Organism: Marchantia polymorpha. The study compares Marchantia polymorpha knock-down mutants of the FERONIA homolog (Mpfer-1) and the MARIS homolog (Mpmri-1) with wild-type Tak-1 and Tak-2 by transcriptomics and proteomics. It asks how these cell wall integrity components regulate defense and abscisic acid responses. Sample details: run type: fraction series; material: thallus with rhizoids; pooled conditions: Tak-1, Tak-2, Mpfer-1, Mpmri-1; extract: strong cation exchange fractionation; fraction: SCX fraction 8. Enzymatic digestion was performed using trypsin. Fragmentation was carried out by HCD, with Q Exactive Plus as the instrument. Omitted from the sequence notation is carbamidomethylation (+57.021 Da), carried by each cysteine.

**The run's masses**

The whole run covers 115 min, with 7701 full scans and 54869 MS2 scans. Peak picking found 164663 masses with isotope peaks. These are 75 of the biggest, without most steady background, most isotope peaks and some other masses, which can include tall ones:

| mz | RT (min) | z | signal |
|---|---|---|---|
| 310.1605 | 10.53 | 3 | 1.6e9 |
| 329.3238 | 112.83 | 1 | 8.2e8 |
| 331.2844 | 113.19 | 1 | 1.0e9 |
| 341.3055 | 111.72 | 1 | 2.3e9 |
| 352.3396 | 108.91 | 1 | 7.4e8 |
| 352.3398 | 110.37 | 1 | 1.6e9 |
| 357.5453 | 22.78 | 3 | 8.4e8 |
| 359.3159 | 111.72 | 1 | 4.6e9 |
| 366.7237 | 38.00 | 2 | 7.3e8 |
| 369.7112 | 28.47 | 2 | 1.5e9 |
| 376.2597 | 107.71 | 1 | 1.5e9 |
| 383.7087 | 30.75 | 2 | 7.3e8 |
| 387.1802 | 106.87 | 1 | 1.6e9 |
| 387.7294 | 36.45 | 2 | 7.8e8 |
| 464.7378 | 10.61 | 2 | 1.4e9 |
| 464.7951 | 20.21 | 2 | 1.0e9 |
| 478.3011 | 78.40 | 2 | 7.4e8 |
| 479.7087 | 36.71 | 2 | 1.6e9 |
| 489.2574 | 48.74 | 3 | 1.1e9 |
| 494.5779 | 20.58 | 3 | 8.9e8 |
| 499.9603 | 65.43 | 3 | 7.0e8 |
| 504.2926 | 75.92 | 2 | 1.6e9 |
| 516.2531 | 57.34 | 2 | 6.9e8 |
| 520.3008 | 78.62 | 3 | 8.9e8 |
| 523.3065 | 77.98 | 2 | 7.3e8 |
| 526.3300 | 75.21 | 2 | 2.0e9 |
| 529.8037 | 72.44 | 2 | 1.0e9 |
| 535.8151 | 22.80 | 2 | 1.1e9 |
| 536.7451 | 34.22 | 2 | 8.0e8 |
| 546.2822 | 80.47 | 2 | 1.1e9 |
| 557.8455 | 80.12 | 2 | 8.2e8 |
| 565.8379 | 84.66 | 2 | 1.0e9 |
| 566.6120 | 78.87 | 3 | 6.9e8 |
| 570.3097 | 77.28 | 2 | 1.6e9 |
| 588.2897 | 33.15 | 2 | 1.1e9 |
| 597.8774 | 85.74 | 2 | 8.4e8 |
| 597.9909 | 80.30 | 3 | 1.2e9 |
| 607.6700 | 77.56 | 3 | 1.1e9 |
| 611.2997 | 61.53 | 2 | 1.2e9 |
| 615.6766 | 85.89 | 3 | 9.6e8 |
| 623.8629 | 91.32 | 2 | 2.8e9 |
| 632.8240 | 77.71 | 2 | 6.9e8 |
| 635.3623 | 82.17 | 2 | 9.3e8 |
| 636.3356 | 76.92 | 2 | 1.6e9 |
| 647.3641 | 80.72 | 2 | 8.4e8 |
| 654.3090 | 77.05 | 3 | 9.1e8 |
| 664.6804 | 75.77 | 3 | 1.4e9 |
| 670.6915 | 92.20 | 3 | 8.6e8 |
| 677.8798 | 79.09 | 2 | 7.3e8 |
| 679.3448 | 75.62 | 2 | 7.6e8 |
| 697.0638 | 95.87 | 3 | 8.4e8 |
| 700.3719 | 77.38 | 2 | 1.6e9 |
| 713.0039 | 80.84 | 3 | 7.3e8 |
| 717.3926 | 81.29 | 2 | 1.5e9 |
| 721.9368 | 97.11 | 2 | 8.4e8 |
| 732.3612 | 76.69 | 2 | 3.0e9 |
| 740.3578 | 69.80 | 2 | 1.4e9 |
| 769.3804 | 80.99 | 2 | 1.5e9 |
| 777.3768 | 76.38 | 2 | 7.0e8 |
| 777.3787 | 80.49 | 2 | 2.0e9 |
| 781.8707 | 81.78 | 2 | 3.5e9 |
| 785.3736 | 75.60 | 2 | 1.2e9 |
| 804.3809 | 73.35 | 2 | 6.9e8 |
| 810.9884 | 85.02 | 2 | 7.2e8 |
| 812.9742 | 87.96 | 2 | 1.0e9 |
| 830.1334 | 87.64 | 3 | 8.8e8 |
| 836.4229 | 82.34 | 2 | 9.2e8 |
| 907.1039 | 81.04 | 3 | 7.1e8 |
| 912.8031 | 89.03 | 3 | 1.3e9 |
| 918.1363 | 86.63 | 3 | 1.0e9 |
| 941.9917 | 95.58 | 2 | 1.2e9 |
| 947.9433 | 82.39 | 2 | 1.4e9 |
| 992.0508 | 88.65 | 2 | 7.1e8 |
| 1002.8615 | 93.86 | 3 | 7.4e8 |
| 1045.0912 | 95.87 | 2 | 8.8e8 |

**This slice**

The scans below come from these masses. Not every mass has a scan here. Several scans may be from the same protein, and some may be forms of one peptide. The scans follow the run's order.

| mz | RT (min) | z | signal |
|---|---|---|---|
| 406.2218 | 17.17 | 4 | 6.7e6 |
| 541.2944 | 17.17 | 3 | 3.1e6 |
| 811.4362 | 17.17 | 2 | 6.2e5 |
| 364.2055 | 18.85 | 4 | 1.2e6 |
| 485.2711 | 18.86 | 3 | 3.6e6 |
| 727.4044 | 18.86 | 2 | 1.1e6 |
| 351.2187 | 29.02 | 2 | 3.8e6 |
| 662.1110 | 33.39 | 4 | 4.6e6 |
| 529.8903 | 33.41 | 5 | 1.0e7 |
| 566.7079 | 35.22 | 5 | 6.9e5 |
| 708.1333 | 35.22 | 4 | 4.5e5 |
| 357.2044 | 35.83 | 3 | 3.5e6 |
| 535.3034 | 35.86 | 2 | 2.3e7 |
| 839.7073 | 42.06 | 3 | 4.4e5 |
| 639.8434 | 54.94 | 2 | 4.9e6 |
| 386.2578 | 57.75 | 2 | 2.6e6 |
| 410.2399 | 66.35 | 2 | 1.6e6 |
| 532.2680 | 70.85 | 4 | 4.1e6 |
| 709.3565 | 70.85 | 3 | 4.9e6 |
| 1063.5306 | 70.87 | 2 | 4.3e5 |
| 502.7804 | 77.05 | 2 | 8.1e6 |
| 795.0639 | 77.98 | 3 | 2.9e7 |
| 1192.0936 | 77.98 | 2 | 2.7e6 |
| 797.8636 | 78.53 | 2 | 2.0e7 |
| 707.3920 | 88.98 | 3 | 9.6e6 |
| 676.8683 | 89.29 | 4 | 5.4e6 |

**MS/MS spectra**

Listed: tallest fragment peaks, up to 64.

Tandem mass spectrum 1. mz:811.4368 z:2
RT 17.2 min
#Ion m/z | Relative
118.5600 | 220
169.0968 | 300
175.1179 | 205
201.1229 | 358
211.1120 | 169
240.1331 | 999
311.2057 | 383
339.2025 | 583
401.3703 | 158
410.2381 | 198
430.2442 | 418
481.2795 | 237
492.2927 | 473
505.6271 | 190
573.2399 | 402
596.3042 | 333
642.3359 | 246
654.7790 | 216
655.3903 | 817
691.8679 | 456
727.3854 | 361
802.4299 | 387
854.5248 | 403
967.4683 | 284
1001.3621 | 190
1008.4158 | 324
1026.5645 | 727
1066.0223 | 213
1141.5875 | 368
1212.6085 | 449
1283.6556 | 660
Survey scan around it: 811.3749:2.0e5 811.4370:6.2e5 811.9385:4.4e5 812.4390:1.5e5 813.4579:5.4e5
ID: PAAVAADGDAKPKPSAR (prob. 99%)
Protein: AMP-activated protein kinase glycogen-binding domain-containing protein (Mp_1g06650, A0AAF6AM98)
Ions assigned:
169.10 b2
175.12 y1
240.13 b3
311.21 a4
339.20 b4
410.24 b5
430.24 y4
481.28 b6
596.30 b7
642.34 y13 2+
655.39 y6
691.87 y14 2+
727.39 y15 2+
802.43 parent-H2O 2+
854.52 y8
967.47 b11
1026.56 y10
1141.59 y11
1283.66 y13

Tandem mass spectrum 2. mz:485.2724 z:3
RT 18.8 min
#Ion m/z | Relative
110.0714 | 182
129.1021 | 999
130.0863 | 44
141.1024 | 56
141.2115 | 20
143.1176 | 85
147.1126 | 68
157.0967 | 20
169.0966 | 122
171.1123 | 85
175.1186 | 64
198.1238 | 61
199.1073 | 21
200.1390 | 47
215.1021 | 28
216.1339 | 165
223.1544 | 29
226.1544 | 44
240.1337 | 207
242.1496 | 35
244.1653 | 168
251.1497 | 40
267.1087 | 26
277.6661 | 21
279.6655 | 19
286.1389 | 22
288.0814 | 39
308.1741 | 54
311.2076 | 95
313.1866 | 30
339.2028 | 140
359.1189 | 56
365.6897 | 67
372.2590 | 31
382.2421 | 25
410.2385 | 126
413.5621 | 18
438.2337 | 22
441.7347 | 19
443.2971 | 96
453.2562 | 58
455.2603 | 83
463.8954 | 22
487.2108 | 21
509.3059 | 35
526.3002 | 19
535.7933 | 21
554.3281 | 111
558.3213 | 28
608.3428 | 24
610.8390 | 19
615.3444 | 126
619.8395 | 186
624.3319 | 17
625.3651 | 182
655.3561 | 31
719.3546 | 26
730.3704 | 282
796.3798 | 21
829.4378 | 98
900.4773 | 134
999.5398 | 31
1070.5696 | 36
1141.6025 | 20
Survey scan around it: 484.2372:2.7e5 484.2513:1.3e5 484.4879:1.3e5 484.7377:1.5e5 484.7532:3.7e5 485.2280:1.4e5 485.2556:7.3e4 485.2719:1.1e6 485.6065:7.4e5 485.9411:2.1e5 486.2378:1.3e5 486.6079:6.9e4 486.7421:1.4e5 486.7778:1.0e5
ID: SKPAAVAVDGDAKPK (prob. 99%)
Protein: AMP-activated protein kinase glycogen-binding domain-containing protein (Mp_1g06650, A0AAF6AM98)
Ions assigned:
129.10 y1-H2O
130.09 y1-NH3
141.10 internal-PA-CO
143.12 internal-AV-CO
147.11 y1
157.10 b3 2+
169.10 internal-PA
171.11 internal-AV
198.12 b2-H2O
199.11 b2-NH3
200.14 internal-AK
215.10 internal-VD
216.13 b2
226.15 y2-H2O
240.13 internal-PAA
242.15 internal-AAV
244.17 y2
277.67 b6 2+
279.67 y5 2+
286.14 internal-AVD
288.08 internal-DGD
308.17 y6 2+
313.19 b3
339.20 internal-PAAV
359.12 internal-DGDA
365.69 y7 2+
372.26 y3
410.24 internal-PAAVA
413.56 y13 3+
438.23 b5-NH3
441.73 y9-H2O 2+
443.30 y4
455.26 b5
509.31 internal-PAAVAV
535.79 y11 2+
554.33 b6
558.32 y5
608.34 b7-NH3
610.84 y13-H2O 2+
615.34 y6
619.84 y13 2+
625.37 b7
730.37 y7
829.44 y8
900.48 y9
999.54 y10

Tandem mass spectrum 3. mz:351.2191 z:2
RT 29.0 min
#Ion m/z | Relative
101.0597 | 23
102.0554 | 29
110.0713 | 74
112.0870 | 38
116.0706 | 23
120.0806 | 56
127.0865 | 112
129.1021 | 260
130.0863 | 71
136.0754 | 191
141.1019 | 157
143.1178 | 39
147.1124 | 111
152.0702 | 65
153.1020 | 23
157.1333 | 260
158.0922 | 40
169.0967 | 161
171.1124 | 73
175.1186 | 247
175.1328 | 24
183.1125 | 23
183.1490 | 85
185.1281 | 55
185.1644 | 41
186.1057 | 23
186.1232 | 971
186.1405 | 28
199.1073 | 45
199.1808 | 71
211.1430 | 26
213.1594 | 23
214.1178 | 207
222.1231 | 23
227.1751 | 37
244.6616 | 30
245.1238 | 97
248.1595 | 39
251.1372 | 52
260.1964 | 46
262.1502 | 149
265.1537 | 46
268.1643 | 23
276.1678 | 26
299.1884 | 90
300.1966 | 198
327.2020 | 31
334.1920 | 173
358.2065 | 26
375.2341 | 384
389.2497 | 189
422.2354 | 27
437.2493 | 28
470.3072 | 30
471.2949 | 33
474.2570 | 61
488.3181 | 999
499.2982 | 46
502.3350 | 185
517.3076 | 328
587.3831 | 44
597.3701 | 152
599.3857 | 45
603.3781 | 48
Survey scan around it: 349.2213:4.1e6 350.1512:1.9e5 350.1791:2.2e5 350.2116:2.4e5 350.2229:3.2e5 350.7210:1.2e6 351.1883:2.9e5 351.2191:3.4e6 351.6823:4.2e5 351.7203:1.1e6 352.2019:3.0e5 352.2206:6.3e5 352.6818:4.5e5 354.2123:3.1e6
ID: no reliable match

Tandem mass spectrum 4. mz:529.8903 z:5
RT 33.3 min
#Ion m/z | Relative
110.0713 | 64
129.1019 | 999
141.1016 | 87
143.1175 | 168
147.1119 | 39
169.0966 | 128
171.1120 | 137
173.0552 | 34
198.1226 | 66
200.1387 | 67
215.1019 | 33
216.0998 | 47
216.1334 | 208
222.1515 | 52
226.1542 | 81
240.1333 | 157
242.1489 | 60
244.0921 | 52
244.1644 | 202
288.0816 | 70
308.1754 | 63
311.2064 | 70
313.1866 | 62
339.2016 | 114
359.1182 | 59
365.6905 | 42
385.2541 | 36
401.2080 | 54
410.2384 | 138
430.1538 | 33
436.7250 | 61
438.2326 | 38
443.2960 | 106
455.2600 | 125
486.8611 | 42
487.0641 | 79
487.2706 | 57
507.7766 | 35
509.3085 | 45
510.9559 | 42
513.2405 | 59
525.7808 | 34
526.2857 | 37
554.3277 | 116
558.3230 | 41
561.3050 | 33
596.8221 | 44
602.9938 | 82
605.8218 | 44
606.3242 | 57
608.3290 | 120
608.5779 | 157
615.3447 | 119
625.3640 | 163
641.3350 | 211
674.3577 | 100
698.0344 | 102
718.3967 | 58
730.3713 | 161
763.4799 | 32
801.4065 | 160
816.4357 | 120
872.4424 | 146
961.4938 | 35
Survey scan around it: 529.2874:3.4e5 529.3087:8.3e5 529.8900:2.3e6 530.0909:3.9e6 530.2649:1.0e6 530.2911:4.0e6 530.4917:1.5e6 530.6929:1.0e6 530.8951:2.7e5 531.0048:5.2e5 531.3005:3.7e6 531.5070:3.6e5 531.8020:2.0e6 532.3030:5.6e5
Against scan 2, the neutral mass is about 1191.62 Da heavier. Shared peaks include scan 2's y1, y2, y4, y5, y6, y6 2+, y7 and y7 2+.
ID: SKPAAVAVDGDAKPKPAAVAADGDAKPK (prob. 99%)
Protein: AMP-activated protein kinase glycogen-binding domain-containing protein (Mp_1g06650, A0AAF6AM98)
Ions assigned:
129.10 y1-H2O
141.10 internal-PA-CO
143.12 internal-AV-CO
147.11 y1
169.10 internal-PA
171.11 internal-AV
173.06 internal-DG
198.12 b2-H2O
200.14 internal-AK
215.10 internal-VD
216.13 b2
222.15 y4 2+
226.15 y2-H2O
240.13 internal-PAA
242.15 internal-AAV
244.09 internal-GDA
244.16 y2
288.08 internal-DGD
308.18 y6 2+
313.19 b3
339.20 internal-PAAV
359.12 internal-DGDA
365.69 y7 2+
401.21 y8 2+
410.24 internal-PAAVA
436.73 y9 2+
438.23 b5-NH3
443.30 y4
455.26 b5
486.86 y26 5+
487.06 y26 5+ M+1
509.31 internal-PAAVAV
526.29 parent-H2O 5+
554.33 b6
558.32 y5
596.82 b13-H2O 2+
602.99 y19 3+
605.82 b13 2+
606.32 b13 2+ M+1
615.34 y6
625.36 b7
641.34 y20 3+
674.36 y21 3+
698.03 y22 3+
718.40 b15 2+
730.37 y7
801.41 y8
872.44 y9
961.49 y20 2+

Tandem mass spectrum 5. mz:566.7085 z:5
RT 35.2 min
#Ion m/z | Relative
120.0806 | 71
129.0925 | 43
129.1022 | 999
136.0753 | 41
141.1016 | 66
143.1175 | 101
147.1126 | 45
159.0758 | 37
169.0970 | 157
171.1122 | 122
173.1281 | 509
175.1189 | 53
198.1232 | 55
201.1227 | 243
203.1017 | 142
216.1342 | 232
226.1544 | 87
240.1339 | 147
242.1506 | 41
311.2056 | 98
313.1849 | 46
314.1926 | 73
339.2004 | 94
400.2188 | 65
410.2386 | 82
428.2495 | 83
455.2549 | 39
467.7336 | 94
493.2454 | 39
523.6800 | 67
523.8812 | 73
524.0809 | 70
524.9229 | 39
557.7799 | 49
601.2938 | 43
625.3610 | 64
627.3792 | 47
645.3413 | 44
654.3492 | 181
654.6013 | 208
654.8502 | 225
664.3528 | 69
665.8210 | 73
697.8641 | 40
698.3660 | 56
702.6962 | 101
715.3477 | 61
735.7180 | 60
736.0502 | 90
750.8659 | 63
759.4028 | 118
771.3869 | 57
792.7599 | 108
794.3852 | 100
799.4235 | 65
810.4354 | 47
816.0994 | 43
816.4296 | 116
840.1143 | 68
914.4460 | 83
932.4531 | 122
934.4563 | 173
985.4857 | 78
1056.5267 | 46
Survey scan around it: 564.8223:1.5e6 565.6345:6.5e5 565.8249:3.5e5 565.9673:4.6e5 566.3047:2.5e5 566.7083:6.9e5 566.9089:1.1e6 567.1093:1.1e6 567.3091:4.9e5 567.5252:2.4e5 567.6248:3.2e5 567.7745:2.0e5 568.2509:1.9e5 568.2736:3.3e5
Compared with scan 4, this peptide measures about 184.09 Da heavier. The peaks in common include scan 4's b2, b3, b5 and b7. Moved by the same mass, divided by the ion's charge: scan 4's y2 to 428.25 (y4 here), y4 to 627.38 (y6 here), y4 2+ to 314.19 (y6 2+ here), y6 to 799.42 (y8 here), y6 2+ to 400.22 (y8 2+ here).
ID: SKPAAVAVDGDAKPKPAAVAADGDAKPKPS (prob. 99%)
Protein: AMP-activated protein kinase glycogen-binding domain-containing protein (Mp_1g06650, A0AAF6AM98)
Ions assigned:
198.12 b2-H2O
203.10 y2
216.13 b2
240.13 internal-PAA
242.15 internal-AAV
313.18 b3
314.19 y6 2+
339.20 internal-PAAV
400.22 y8 2+
410.24 y4-H2O
428.25 y4
455.25 b5
493.25 y10 2+
523.68 y28 5+
523.88 y28 5+ M+1
524.08 y28 5+ M+2
625.36 b7
627.38 y6
645.34 y20 3+
654.35 b14 2+
654.85 b14 2+ M+1
664.35 y21 3+
697.86 y15 2+
698.37 y15 2+ M+1
702.70 y22 3+
735.72 y23 3+
736.05 y23 3+ M+1
759.40 y24 3+
799.42 y8
810.44 y17 2+
816.10 y26 3+
816.43 y26 3+ M+1
914.45 y9
985.49 y10
1056.53 y11

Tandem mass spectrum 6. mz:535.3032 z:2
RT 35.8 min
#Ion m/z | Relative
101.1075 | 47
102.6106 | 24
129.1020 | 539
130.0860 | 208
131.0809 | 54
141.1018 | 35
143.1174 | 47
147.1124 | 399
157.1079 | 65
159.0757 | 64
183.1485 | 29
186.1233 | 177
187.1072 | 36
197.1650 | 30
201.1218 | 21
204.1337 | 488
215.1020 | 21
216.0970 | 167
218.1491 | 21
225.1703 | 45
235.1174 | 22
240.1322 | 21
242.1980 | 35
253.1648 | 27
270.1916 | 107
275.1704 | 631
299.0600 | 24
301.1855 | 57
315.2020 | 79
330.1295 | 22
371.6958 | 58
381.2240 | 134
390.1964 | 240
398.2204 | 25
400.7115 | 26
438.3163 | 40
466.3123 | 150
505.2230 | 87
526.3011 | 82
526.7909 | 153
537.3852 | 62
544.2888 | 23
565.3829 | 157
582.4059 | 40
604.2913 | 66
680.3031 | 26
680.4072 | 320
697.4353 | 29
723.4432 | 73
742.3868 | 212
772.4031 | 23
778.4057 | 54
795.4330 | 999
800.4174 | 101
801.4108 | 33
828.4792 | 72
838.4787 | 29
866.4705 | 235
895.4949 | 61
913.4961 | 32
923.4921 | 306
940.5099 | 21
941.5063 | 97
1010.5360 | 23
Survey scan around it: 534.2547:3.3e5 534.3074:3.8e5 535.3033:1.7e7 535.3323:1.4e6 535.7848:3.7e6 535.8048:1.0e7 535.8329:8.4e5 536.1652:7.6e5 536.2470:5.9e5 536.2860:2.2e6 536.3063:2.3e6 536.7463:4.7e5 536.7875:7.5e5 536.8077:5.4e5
ID: RLPVVDDAGK (prob. 99%)
Protein: CBS domain-containing protein (AXG93_961s1140, A0A176VRD4)
Ions assigned:
101.11 immonium K
129.10 y1-H2O
130.09 y1-NH3
147.11 y1
186.12 y2-H2O
187.11 y2-NH3
204.13 y2
215.10 internal-VD
242.20 a2
253.16 b2-NH3
270.19 b2
275.17 y3
330.13 internal-VDD
390.20 y4
398.22 b7 2+
400.71 y8 2+
438.32 a4
466.31 b4
505.22 y5
526.30 parent-H2O 2+
526.79 parent-NH3 2+
537.39 a5
565.38 b5
604.29 y6
680.41 b6
778.41 b7-NH3
795.43 b7
800.42 y8
838.48 a8
866.47 b8
895.49 a9
913.50 y9
923.49 b9
Another precursor seems to contribute: SAGLPTYPHK (2+, m/z 535.79): b2 159.08, b3 216.10, y3 381.22, y4 544.29, y6 742.39

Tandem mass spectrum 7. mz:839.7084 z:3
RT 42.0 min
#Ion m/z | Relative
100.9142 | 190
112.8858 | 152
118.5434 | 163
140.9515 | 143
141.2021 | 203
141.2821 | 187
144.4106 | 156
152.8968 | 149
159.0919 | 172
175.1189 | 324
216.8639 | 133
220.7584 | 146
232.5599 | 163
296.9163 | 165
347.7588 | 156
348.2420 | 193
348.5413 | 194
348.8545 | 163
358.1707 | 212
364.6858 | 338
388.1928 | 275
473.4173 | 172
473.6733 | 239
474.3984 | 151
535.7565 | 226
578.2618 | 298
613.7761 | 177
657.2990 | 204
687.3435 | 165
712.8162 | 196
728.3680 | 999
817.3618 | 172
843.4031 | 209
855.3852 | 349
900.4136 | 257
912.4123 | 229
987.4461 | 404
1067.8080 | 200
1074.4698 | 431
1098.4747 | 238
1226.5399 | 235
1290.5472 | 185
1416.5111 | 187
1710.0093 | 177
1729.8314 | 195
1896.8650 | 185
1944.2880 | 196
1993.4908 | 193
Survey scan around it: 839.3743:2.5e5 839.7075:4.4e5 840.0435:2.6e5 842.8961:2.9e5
ID: SGSRPSPGEGWGASESSGDPQQAER via the M+1 peak (prob. 99%)
Protein: CP-type G domain-containing protein (Mp_1g10240, A0AAF6ANK2)
Ions assigned:
159.09 immonium W
175.12 y1
358.17 y3-NH3
364.69 y6 2+
388.19 b4
578.26 b12 2+
613.78 b13 2+
657.30 b14 2+
712.82 b15-H2O 2+
728.37 y6
843.40 y7
855.39 b9
900.41 y8
912.41 b10
987.45 y9
1074.47 y10
1098.47 b11
1226.54 b13
1290.55 y12

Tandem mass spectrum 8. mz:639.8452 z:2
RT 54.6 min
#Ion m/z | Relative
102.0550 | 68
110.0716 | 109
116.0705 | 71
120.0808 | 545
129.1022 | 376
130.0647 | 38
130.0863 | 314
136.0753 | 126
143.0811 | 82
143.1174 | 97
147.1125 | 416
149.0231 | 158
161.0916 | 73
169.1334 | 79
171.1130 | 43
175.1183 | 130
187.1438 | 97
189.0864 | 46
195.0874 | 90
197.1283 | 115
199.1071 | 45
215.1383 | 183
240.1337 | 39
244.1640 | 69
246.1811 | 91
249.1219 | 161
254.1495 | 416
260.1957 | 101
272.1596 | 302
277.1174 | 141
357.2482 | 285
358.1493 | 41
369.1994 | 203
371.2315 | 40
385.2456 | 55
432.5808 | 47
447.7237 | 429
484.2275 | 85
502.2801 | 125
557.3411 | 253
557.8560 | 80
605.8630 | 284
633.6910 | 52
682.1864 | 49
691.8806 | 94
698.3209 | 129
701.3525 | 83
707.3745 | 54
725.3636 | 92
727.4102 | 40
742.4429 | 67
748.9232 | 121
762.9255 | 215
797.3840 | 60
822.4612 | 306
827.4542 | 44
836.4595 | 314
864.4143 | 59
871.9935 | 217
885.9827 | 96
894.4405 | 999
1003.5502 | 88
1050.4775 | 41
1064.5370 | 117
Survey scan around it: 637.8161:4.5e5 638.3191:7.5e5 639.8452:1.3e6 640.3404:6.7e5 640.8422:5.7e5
ID: ITGLPVVDDHGR (prob. 99%)
Protein: CBS domain-containing protein (AXG93_961s1140, A0A176VRD4)
Ions assigned:
110.07 immonium H
175.12 y1
187.14 a2
197.13 b2-H2O
215.14 b2
244.16 a3
254.15 b3-H2O
272.16 b3
357.25 a4
369.20 y3
385.25 b4
447.72 y8 2+
484.23 y4
698.32 y6
797.38 y7
894.44 y8
1064.54 y10

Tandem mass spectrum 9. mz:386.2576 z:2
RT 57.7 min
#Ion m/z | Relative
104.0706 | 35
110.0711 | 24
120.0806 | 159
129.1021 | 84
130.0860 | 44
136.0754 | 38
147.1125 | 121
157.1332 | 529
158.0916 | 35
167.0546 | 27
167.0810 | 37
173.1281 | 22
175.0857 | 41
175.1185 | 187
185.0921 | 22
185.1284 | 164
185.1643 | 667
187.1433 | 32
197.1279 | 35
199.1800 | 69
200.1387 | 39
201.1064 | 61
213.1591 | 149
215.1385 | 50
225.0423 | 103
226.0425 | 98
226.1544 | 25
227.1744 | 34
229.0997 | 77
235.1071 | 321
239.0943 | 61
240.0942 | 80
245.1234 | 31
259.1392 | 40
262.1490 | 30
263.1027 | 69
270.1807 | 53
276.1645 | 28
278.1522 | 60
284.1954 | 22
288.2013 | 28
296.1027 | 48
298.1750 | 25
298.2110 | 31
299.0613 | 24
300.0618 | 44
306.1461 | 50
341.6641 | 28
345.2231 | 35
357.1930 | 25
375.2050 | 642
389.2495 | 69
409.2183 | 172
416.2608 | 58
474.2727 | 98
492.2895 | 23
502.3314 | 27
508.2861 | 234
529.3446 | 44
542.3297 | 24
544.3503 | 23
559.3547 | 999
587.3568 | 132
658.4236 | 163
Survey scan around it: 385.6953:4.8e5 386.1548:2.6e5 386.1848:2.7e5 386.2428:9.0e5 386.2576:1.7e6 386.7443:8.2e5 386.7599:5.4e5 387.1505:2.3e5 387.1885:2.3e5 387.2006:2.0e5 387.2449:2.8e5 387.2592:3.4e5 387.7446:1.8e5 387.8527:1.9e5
ID: LVGLLTR (prob. 75%); else IVGLLTR (prob. 20%)
These differ only by I and L, which have the same mass.
Protein: CBS domain-containing protein (AXG93_961s1140, A0A176VRD4)
Ions assigned for the first candidate:
158.09 y1-NH3
175.12 y1
185.16 a2
213.16 b2
259.14 y2-NH3
270.18 b3
276.16 y2
284.20 internal-GLL
389.25 y3
502.33 y4
542.33 y5-NH3
559.35 y5
658.42 y6

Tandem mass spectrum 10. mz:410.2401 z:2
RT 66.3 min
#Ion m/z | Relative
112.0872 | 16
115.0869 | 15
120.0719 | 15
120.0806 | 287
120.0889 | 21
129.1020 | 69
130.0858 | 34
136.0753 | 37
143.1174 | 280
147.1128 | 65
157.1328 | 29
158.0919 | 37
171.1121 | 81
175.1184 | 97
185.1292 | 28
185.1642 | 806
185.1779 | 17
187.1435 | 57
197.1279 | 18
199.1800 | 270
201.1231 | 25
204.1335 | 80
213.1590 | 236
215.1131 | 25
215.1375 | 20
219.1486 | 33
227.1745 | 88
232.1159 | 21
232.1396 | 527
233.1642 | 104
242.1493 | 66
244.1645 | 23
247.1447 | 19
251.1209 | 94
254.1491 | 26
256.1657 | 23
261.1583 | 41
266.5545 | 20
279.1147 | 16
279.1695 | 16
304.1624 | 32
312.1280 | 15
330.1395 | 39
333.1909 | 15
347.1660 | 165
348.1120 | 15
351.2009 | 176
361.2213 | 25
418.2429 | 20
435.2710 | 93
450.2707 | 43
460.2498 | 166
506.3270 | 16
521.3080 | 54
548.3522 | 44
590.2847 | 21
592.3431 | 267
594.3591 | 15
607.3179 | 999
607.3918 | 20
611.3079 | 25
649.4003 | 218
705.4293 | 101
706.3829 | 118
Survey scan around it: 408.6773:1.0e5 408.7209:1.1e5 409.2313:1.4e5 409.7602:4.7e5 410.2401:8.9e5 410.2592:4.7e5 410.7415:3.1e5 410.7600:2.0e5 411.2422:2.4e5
ID: LVFLDGR (prob. 95%)
Protein: 1-alkyl-2-acetylglycerophosphocholine esterase (AXG93_4689s1260, A0A176WKR8)
Ions assigned:
112.09 immonium R-NH3
120.08 immonium F
158.09 y1-NH3
175.12 y1
185.16 a2
213.16 b2
215.11 y2-NH3
219.15 internal-VF-CO
232.14 y2
233.16 internal-FL-CO
247.14 internal-VF
261.16 internal-FL
304.16 y5 2+
330.14 y3-NH3
347.17 y3
460.25 y4
607.32 y5
706.38 y6
Another precursor seems to contribute: ILAAVFGK (2+, m/z 409.76): y1 147.11, y2 204.13, b2 227.17, y3 351.20, y4 450.27, y5 521.31, y6 592.34, y7 705.43

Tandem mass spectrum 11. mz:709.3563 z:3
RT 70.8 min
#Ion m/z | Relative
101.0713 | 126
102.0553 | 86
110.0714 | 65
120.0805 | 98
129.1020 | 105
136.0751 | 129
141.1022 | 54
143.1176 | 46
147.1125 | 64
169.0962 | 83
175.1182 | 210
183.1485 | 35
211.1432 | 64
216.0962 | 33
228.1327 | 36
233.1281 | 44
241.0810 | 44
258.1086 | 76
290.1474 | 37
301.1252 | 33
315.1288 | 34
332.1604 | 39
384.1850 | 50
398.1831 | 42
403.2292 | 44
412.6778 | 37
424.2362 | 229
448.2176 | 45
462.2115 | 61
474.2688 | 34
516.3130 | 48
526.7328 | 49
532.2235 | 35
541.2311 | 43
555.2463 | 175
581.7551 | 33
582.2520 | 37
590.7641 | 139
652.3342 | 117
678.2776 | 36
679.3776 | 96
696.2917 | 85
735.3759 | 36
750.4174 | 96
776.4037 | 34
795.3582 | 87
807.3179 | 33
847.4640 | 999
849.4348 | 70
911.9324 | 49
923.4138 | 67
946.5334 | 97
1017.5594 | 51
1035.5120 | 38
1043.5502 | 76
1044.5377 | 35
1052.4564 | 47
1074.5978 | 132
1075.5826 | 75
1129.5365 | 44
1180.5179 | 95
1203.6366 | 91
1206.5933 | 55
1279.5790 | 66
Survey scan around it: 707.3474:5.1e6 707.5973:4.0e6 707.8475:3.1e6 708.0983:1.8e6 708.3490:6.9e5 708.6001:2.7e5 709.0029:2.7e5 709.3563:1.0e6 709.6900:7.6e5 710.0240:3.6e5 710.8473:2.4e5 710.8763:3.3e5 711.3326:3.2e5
ID: HKADDEVQEGAVPAYLLDR (prob. 99%)
Protein: Ribosome biogenesis protein NSA2 homolog (AXG93_2278s1370, A0A176WG08)
Ions assigned:
101.07 immonium Q
102.06 immonium E
110.07 immonium H
136.08 immonium Y
141.10 internal-PA-CO
169.10 internal-PA
175.12 y1
228.13 internal-VQ
258.11 internal-QE
290.15 y2
315.13 internal-QEG
332.16 internal-PAY
398.18 b7 2+
403.23 y3
424.24 y7 2+
462.21 b8 2+
516.31 y4
526.73 b9 2+
555.25 b10 2+
581.76 b11-H2O 2+
582.25 b11-NH3 2+
590.76 b11 2+
678.28 b6-H2O
679.38 y5
696.29 b6
750.42 y6
795.36 b7
847.46 y7
923.41 b8
946.53 y8
1017.56 y9
1052.46 b9
1074.60 y10
1180.52 b11
1203.64 y11
1279.58 b12

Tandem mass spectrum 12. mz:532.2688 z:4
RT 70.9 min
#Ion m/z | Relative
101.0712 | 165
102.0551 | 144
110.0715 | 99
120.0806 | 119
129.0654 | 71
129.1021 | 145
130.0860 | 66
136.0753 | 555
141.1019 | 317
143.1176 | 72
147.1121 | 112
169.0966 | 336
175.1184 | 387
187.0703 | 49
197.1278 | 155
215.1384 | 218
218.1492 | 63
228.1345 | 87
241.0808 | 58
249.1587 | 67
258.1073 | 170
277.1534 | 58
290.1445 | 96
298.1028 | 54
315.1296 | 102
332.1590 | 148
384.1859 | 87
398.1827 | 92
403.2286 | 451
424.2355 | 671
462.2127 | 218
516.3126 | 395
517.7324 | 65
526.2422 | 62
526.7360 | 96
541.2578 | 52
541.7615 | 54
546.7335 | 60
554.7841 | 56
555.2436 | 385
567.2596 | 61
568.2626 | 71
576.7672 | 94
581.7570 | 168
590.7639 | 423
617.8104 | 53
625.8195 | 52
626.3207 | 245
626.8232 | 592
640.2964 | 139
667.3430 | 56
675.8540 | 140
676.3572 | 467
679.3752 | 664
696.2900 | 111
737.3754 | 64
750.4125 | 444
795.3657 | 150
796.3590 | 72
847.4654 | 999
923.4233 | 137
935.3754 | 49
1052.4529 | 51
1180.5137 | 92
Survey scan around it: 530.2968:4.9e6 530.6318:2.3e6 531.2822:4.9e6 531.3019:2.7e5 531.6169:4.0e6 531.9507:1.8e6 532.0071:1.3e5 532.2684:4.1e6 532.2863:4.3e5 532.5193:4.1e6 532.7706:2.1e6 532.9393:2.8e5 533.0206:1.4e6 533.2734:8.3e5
Same neutral mass as scan 11, at another charge and at about the same time. Shared peaks include scan 11's y1, y2, y3, y4, y5, y6, y7 and y7 2+.
ID: HKADDEVQEGAVPAYLLDR (prob. 99%)
Protein: Ribosome biogenesis protein NSA2 homolog (AXG93_2278s1370, A0A176WG08)
Ions assigned:
101.07 immonium Q
102.06 immonium E
110.07 immonium H
129.07 internal-GA
136.08 immonium Y
141.10 internal-PA-CO
169.10 internal-PA
175.12 y1
187.07 internal-AD
197.13 internal-VP
228.13 internal-VQ
249.16 internal-YL-CO
258.11 internal-QE
277.15 internal-YL
290.14 y2
315.13 internal-QEG
332.16 internal-PAY
398.18 b7 2+
403.23 y3
424.24 y7 2+
462.21 b8 2+
516.31 y4
517.73 b9-H2O 2+
526.74 b9 2+
546.73 b10-NH3 2+
555.24 b10 2+
581.76 b11-H2O 2+
590.76 b11 2+
640.30 b12 2+
679.38 y5
696.29 b6
750.41 y6
795.37 b7
847.47 y7
923.42 b8
1052.45 b9
1180.51 b11

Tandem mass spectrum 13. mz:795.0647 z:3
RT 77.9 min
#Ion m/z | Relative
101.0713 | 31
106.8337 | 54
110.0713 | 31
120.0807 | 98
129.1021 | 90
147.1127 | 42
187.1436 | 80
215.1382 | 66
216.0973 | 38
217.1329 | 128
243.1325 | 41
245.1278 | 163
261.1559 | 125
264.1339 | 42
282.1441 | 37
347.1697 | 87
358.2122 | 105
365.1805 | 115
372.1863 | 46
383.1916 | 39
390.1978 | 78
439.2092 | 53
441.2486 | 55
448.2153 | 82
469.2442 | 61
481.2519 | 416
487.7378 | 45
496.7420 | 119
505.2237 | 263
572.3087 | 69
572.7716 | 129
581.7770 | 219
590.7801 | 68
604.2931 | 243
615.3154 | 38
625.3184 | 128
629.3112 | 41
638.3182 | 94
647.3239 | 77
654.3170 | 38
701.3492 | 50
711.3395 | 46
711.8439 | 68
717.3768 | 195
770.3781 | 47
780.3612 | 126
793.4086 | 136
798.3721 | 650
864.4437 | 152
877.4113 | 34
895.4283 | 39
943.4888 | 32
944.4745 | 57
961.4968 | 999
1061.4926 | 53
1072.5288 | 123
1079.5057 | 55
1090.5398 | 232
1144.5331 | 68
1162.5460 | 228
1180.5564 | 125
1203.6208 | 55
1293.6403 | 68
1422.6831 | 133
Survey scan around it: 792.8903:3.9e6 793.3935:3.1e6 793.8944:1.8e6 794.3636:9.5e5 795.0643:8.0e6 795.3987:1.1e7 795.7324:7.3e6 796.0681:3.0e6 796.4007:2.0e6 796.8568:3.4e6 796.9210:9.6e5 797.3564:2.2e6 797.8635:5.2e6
ID: GASLTSHGSPPSTIEPFLVDENK (prob. 99%)
Protein: AMP-activated protein kinase glycogen-binding domain-containing protein (Mp_1g06650, A0AAF6AM98)
Ions assigned:
101.07 a2
110.07 immonium H
120.08 immonium F
129.10 y1-H2O
147.11 y1
187.14 internal-LT-CO
215.14 internal-LT
216.10 b3
217.13 internal-PF-CO
243.13 internal-IE
245.13 internal-PF
261.16 y2
264.13 internal-SPP-H2O
282.14 internal-SPP
347.17 b8-H2O 2+
358.21 internal-PFL
372.19 y3-H2O
383.19 internal-PPST
390.20 y3
439.21 b10-H2O 2+
448.22 b10 2+
481.25 y8 2+
487.74 b11-H2O 2+
496.74 b11 2+
505.22 y4
572.31 internal-PFLVD
581.78 b13-H2O 2+
590.78 b13 2+
604.29 y5
625.32 internal-PPSTIE
638.32 b14-H2O 2+
647.32 b14 2+
654.32 b7
701.35 internal-PFLVDE
711.34 b8
711.84 b15 2+
717.38 y6
770.38 a9
780.36 b9-H2O
793.41 y14 2+
798.37 b9
864.44 y7
877.41 b10-H2O
895.43 b10
943.49 y8-H2O
944.47 y8-NH3
961.50 y8
1061.49 b12-H2O
1072.53 y9-H2O
1079.51 b12
1090.54 y9
1162.55 b13-H2O
1180.56 b13
1203.62 y10
1293.64 b14
1422.68 b15

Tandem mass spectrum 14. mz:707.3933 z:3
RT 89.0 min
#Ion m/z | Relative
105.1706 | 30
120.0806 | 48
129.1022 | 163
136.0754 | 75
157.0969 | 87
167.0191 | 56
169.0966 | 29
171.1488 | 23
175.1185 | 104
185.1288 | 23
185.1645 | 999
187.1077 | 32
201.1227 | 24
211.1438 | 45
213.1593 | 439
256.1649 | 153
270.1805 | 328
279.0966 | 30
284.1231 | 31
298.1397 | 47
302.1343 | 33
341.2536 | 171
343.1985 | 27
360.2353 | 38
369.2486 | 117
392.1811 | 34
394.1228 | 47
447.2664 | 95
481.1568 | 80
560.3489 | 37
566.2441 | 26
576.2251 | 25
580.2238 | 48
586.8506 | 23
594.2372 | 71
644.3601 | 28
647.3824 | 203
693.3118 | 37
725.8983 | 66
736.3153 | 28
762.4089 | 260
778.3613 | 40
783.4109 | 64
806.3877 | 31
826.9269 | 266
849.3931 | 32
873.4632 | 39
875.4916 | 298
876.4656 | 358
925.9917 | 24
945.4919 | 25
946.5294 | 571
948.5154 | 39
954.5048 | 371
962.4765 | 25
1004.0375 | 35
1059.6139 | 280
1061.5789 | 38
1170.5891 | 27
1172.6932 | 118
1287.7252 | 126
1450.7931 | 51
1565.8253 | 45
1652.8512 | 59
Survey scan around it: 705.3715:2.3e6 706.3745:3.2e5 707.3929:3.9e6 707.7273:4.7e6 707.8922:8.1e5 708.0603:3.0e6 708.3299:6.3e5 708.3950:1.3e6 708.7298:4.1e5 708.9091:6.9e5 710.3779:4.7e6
ID: LVGVVSDYDLLALDSISGKR (prob. 99%)
Protein: CBS domain-containing protein (AXG93_961s1140, A0A176VRD4)
Ions assigned:
129.10 internal-VG-CO
136.08 immonium Y
157.10 internal-VG
169.10 internal-VS-H2O
175.12 y1
185.13 internal-LA
185.16 a2
187.11 internal-VS
201.12 internal-SI
213.16 b2
256.16 internal-VGV
270.18 b3
279.10 internal-DY
284.12 internal-VSD-H2O
302.13 internal-VSD
341.25 a4
343.20 internal-GVVS
360.24 y3
369.25 b4
392.18 internal-YDL
394.12 internal-DYD
447.27 y4
481.16 internal-SDYD
560.35 y5
586.85 y11 2+
644.36 y12 2+
647.38 y6
725.90 y13 2+
762.41 y7
783.41 y14 2+
826.93 y15 2+
875.49 y8
876.47 y16 2+
925.99 y17 2+
945.49 y18-H2O 2+
946.53 y9
954.50 y18 2+
1004.04 y19 2+
1059.61 y10
1172.69 y11
1287.73 y12
1450.79 y13
1565.83 y14
1652.85 y15

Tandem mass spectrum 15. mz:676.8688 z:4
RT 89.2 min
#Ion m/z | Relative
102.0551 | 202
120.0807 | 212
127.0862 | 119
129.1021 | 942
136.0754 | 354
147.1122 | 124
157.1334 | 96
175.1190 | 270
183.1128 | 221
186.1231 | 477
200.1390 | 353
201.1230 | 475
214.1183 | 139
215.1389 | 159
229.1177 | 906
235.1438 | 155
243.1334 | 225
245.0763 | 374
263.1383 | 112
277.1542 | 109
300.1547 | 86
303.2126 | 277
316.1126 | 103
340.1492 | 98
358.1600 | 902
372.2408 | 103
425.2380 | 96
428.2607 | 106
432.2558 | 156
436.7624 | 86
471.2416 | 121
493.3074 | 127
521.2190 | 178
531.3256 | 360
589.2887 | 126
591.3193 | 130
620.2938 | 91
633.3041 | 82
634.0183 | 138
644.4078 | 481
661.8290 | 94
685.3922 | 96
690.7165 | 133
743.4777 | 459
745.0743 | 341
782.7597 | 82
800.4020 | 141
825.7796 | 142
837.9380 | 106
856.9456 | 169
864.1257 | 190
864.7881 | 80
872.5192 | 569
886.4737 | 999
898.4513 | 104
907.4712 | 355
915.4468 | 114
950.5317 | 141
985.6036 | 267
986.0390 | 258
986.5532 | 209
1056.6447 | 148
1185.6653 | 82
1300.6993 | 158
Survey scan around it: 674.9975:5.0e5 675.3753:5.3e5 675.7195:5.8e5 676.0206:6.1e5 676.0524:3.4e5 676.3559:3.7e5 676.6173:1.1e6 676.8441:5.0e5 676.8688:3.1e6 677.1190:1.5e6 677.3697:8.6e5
ID: LDELYVAKPSTSVDEALEVLVEKR via the M+1 peak (prob. 99%)
Protein: CBS domain-containing protein (AXG93_961s1140, A0A176VRD4)
Ions assigned:
102.06 immonium E
136.08 immonium Y
175.12 y1
200.14 internal-AK
201.12 a2
215.14 internal-EL-CO
229.12 b2
235.14 internal-YV-CO
243.13 internal-EL
245.08 internal-DE
263.14 internal-YV
277.15 internal-LY
303.21 y2
316.11 internal-DEA
340.15 b3-H2O
358.16 b3
372.24 y6 2+
432.26 y3
436.76 y7 2+
471.24 b4
493.31 y8 2+
531.33 y4
591.32 y16 3+
634.02 y17 3+
644.41 y5
690.72 y19 3+
743.48 y6
745.07 y20 3+
782.76 y21 3+
825.78 y22 3+
837.94 y15 2+
864.13 y23 3+
872.52 y7
886.47 y16 2+
907.47 b17-H2O 2+
950.53 y17 2+
985.60 y8
986.04 y18 2+
1056.64 y9
1185.67 y10
1300.70 y11

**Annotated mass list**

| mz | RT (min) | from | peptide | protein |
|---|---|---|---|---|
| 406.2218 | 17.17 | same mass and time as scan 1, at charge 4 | PAAVAADGDAKPKPSAR | AMP-activated protein kinase glycogen-binding domain-containing protein (A0AAF6AM98) |
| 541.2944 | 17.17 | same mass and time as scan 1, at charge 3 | PAAVAADGDAKPKPSAR | AMP-activated protein kinase glycogen-binding domain-containing protein (A0AAF6AM98) |
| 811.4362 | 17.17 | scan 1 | PAAVAADGDAKPKPSAR | AMP-activated protein kinase glycogen-binding domain-containing protein (A0AAF6AM98) |
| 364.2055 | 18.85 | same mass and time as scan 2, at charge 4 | SKPAAVAVDGDAKPK | AMP-activated protein kinase glycogen-binding domain-containing protein (A0AAF6AM98) |
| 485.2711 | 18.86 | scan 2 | SKPAAVAVDGDAKPK | AMP-activated protein kinase glycogen-binding domain-containing protein (A0AAF6AM98) |
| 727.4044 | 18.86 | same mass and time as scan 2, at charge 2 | SKPAAVAVDGDAKPK | AMP-activated protein kinase glycogen-binding domain-containing protein (A0AAF6AM98) |
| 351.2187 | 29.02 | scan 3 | no label | - |
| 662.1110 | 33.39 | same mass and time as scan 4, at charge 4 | SKPAAVAVDGDAKPKPAAVAADGDAKPK | AMP-activated protein kinase glycogen-binding domain-containing protein (A0AAF6AM98) |
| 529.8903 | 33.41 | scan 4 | SKPAAVAVDGDAKPKPAAVAADGDAKPK | AMP-activated protein kinase glycogen-binding domain-containing protein (A0AAF6AM98) |
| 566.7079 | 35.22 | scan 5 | SKPAAVAVDGDAKPKPAAVAADGDAKPKPS | AMP-activated protein kinase glycogen-binding domain-containing protein (A0AAF6AM98) |
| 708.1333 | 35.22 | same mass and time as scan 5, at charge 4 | SKPAAVAVDGDAKPKPAAVAADGDAKPKPS | AMP-activated protein kinase glycogen-binding domain-containing protein (A0AAF6AM98) |
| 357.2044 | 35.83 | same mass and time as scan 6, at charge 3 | RLPVVDDAGK | CBS domain-containing protein (A0A176VRD4) |
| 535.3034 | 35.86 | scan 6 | RLPVVDDAGK | CBS domain-containing protein (A0A176VRD4) |
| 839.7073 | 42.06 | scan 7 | SGSRPSPGEGWGASESSGDPQQAER via the M+1 peak | CP-type G domain-containing protein (A0AAF6ANK2) |
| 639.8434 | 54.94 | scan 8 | ITGLPVVDDHGR | CBS domain-containing protein (A0A176VRD4) |
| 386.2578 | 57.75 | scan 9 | LVGLLTR (I or L uncertain) | CBS domain-containing protein (A0A176VRD4) |
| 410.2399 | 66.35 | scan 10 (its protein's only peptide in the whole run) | LVFLDGR | 1-alkyl-2-acetylglycerophosphocholine esterase (A0A176WKR8) (rests on one peptide) |
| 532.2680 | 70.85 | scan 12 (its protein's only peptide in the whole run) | HKADDEVQEGAVPAYLLDR | Ribosome biogenesis protein NSA2 homolog (A0A176WG08) (rests on one peptide) |
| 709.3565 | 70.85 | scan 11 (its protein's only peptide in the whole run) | HKADDEVQEGAVPAYLLDR | Ribosome biogenesis protein NSA2 homolog (A0A176WG08) (rests on one peptide) |
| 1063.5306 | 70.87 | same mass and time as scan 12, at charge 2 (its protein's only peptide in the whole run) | HKADDEVQEGAVPAYLLDR | Ribosome biogenesis protein NSA2 homolog (A0A176WG08) (rests on one peptide) |
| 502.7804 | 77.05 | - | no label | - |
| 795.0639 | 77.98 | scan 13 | GASLTSHGSPPSTIEPFLVDENK | AMP-activated protein kinase glycogen-binding domain-containing protein (A0AAF6AM98) |
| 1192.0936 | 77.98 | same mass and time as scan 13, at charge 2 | GASLTSHGSPPSTIEPFLVDENK | AMP-activated protein kinase glycogen-binding domain-containing protein (A0AAF6AM98) |
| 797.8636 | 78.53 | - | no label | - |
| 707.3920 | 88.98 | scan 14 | LVGVVSDYDLLALDSISGKR | CBS domain-containing protein (A0A176VRD4) |
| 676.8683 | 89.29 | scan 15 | LDELYVAKPSTSVDEALEVLVEKR via the M+1 peak | CBS domain-containing protein (A0A176VRD4) |

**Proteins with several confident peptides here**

- Scans 1, 2, 4, 5 and 13: 5 peptides of AMP-activated protein kinase glycogen-binding domain-containing protein (Mp_1g06650, A0AAF6AM98). These scans cover residues 204-235 and 307-329 of its 352 residues.
- Scans 6, 8, 9, 14 and 15: 5 peptides of CBS domain-containing protein (AXG93_961s1140, A0A176VRD4). These scans cover residues 106-161 and 224-240 of its 265 residues.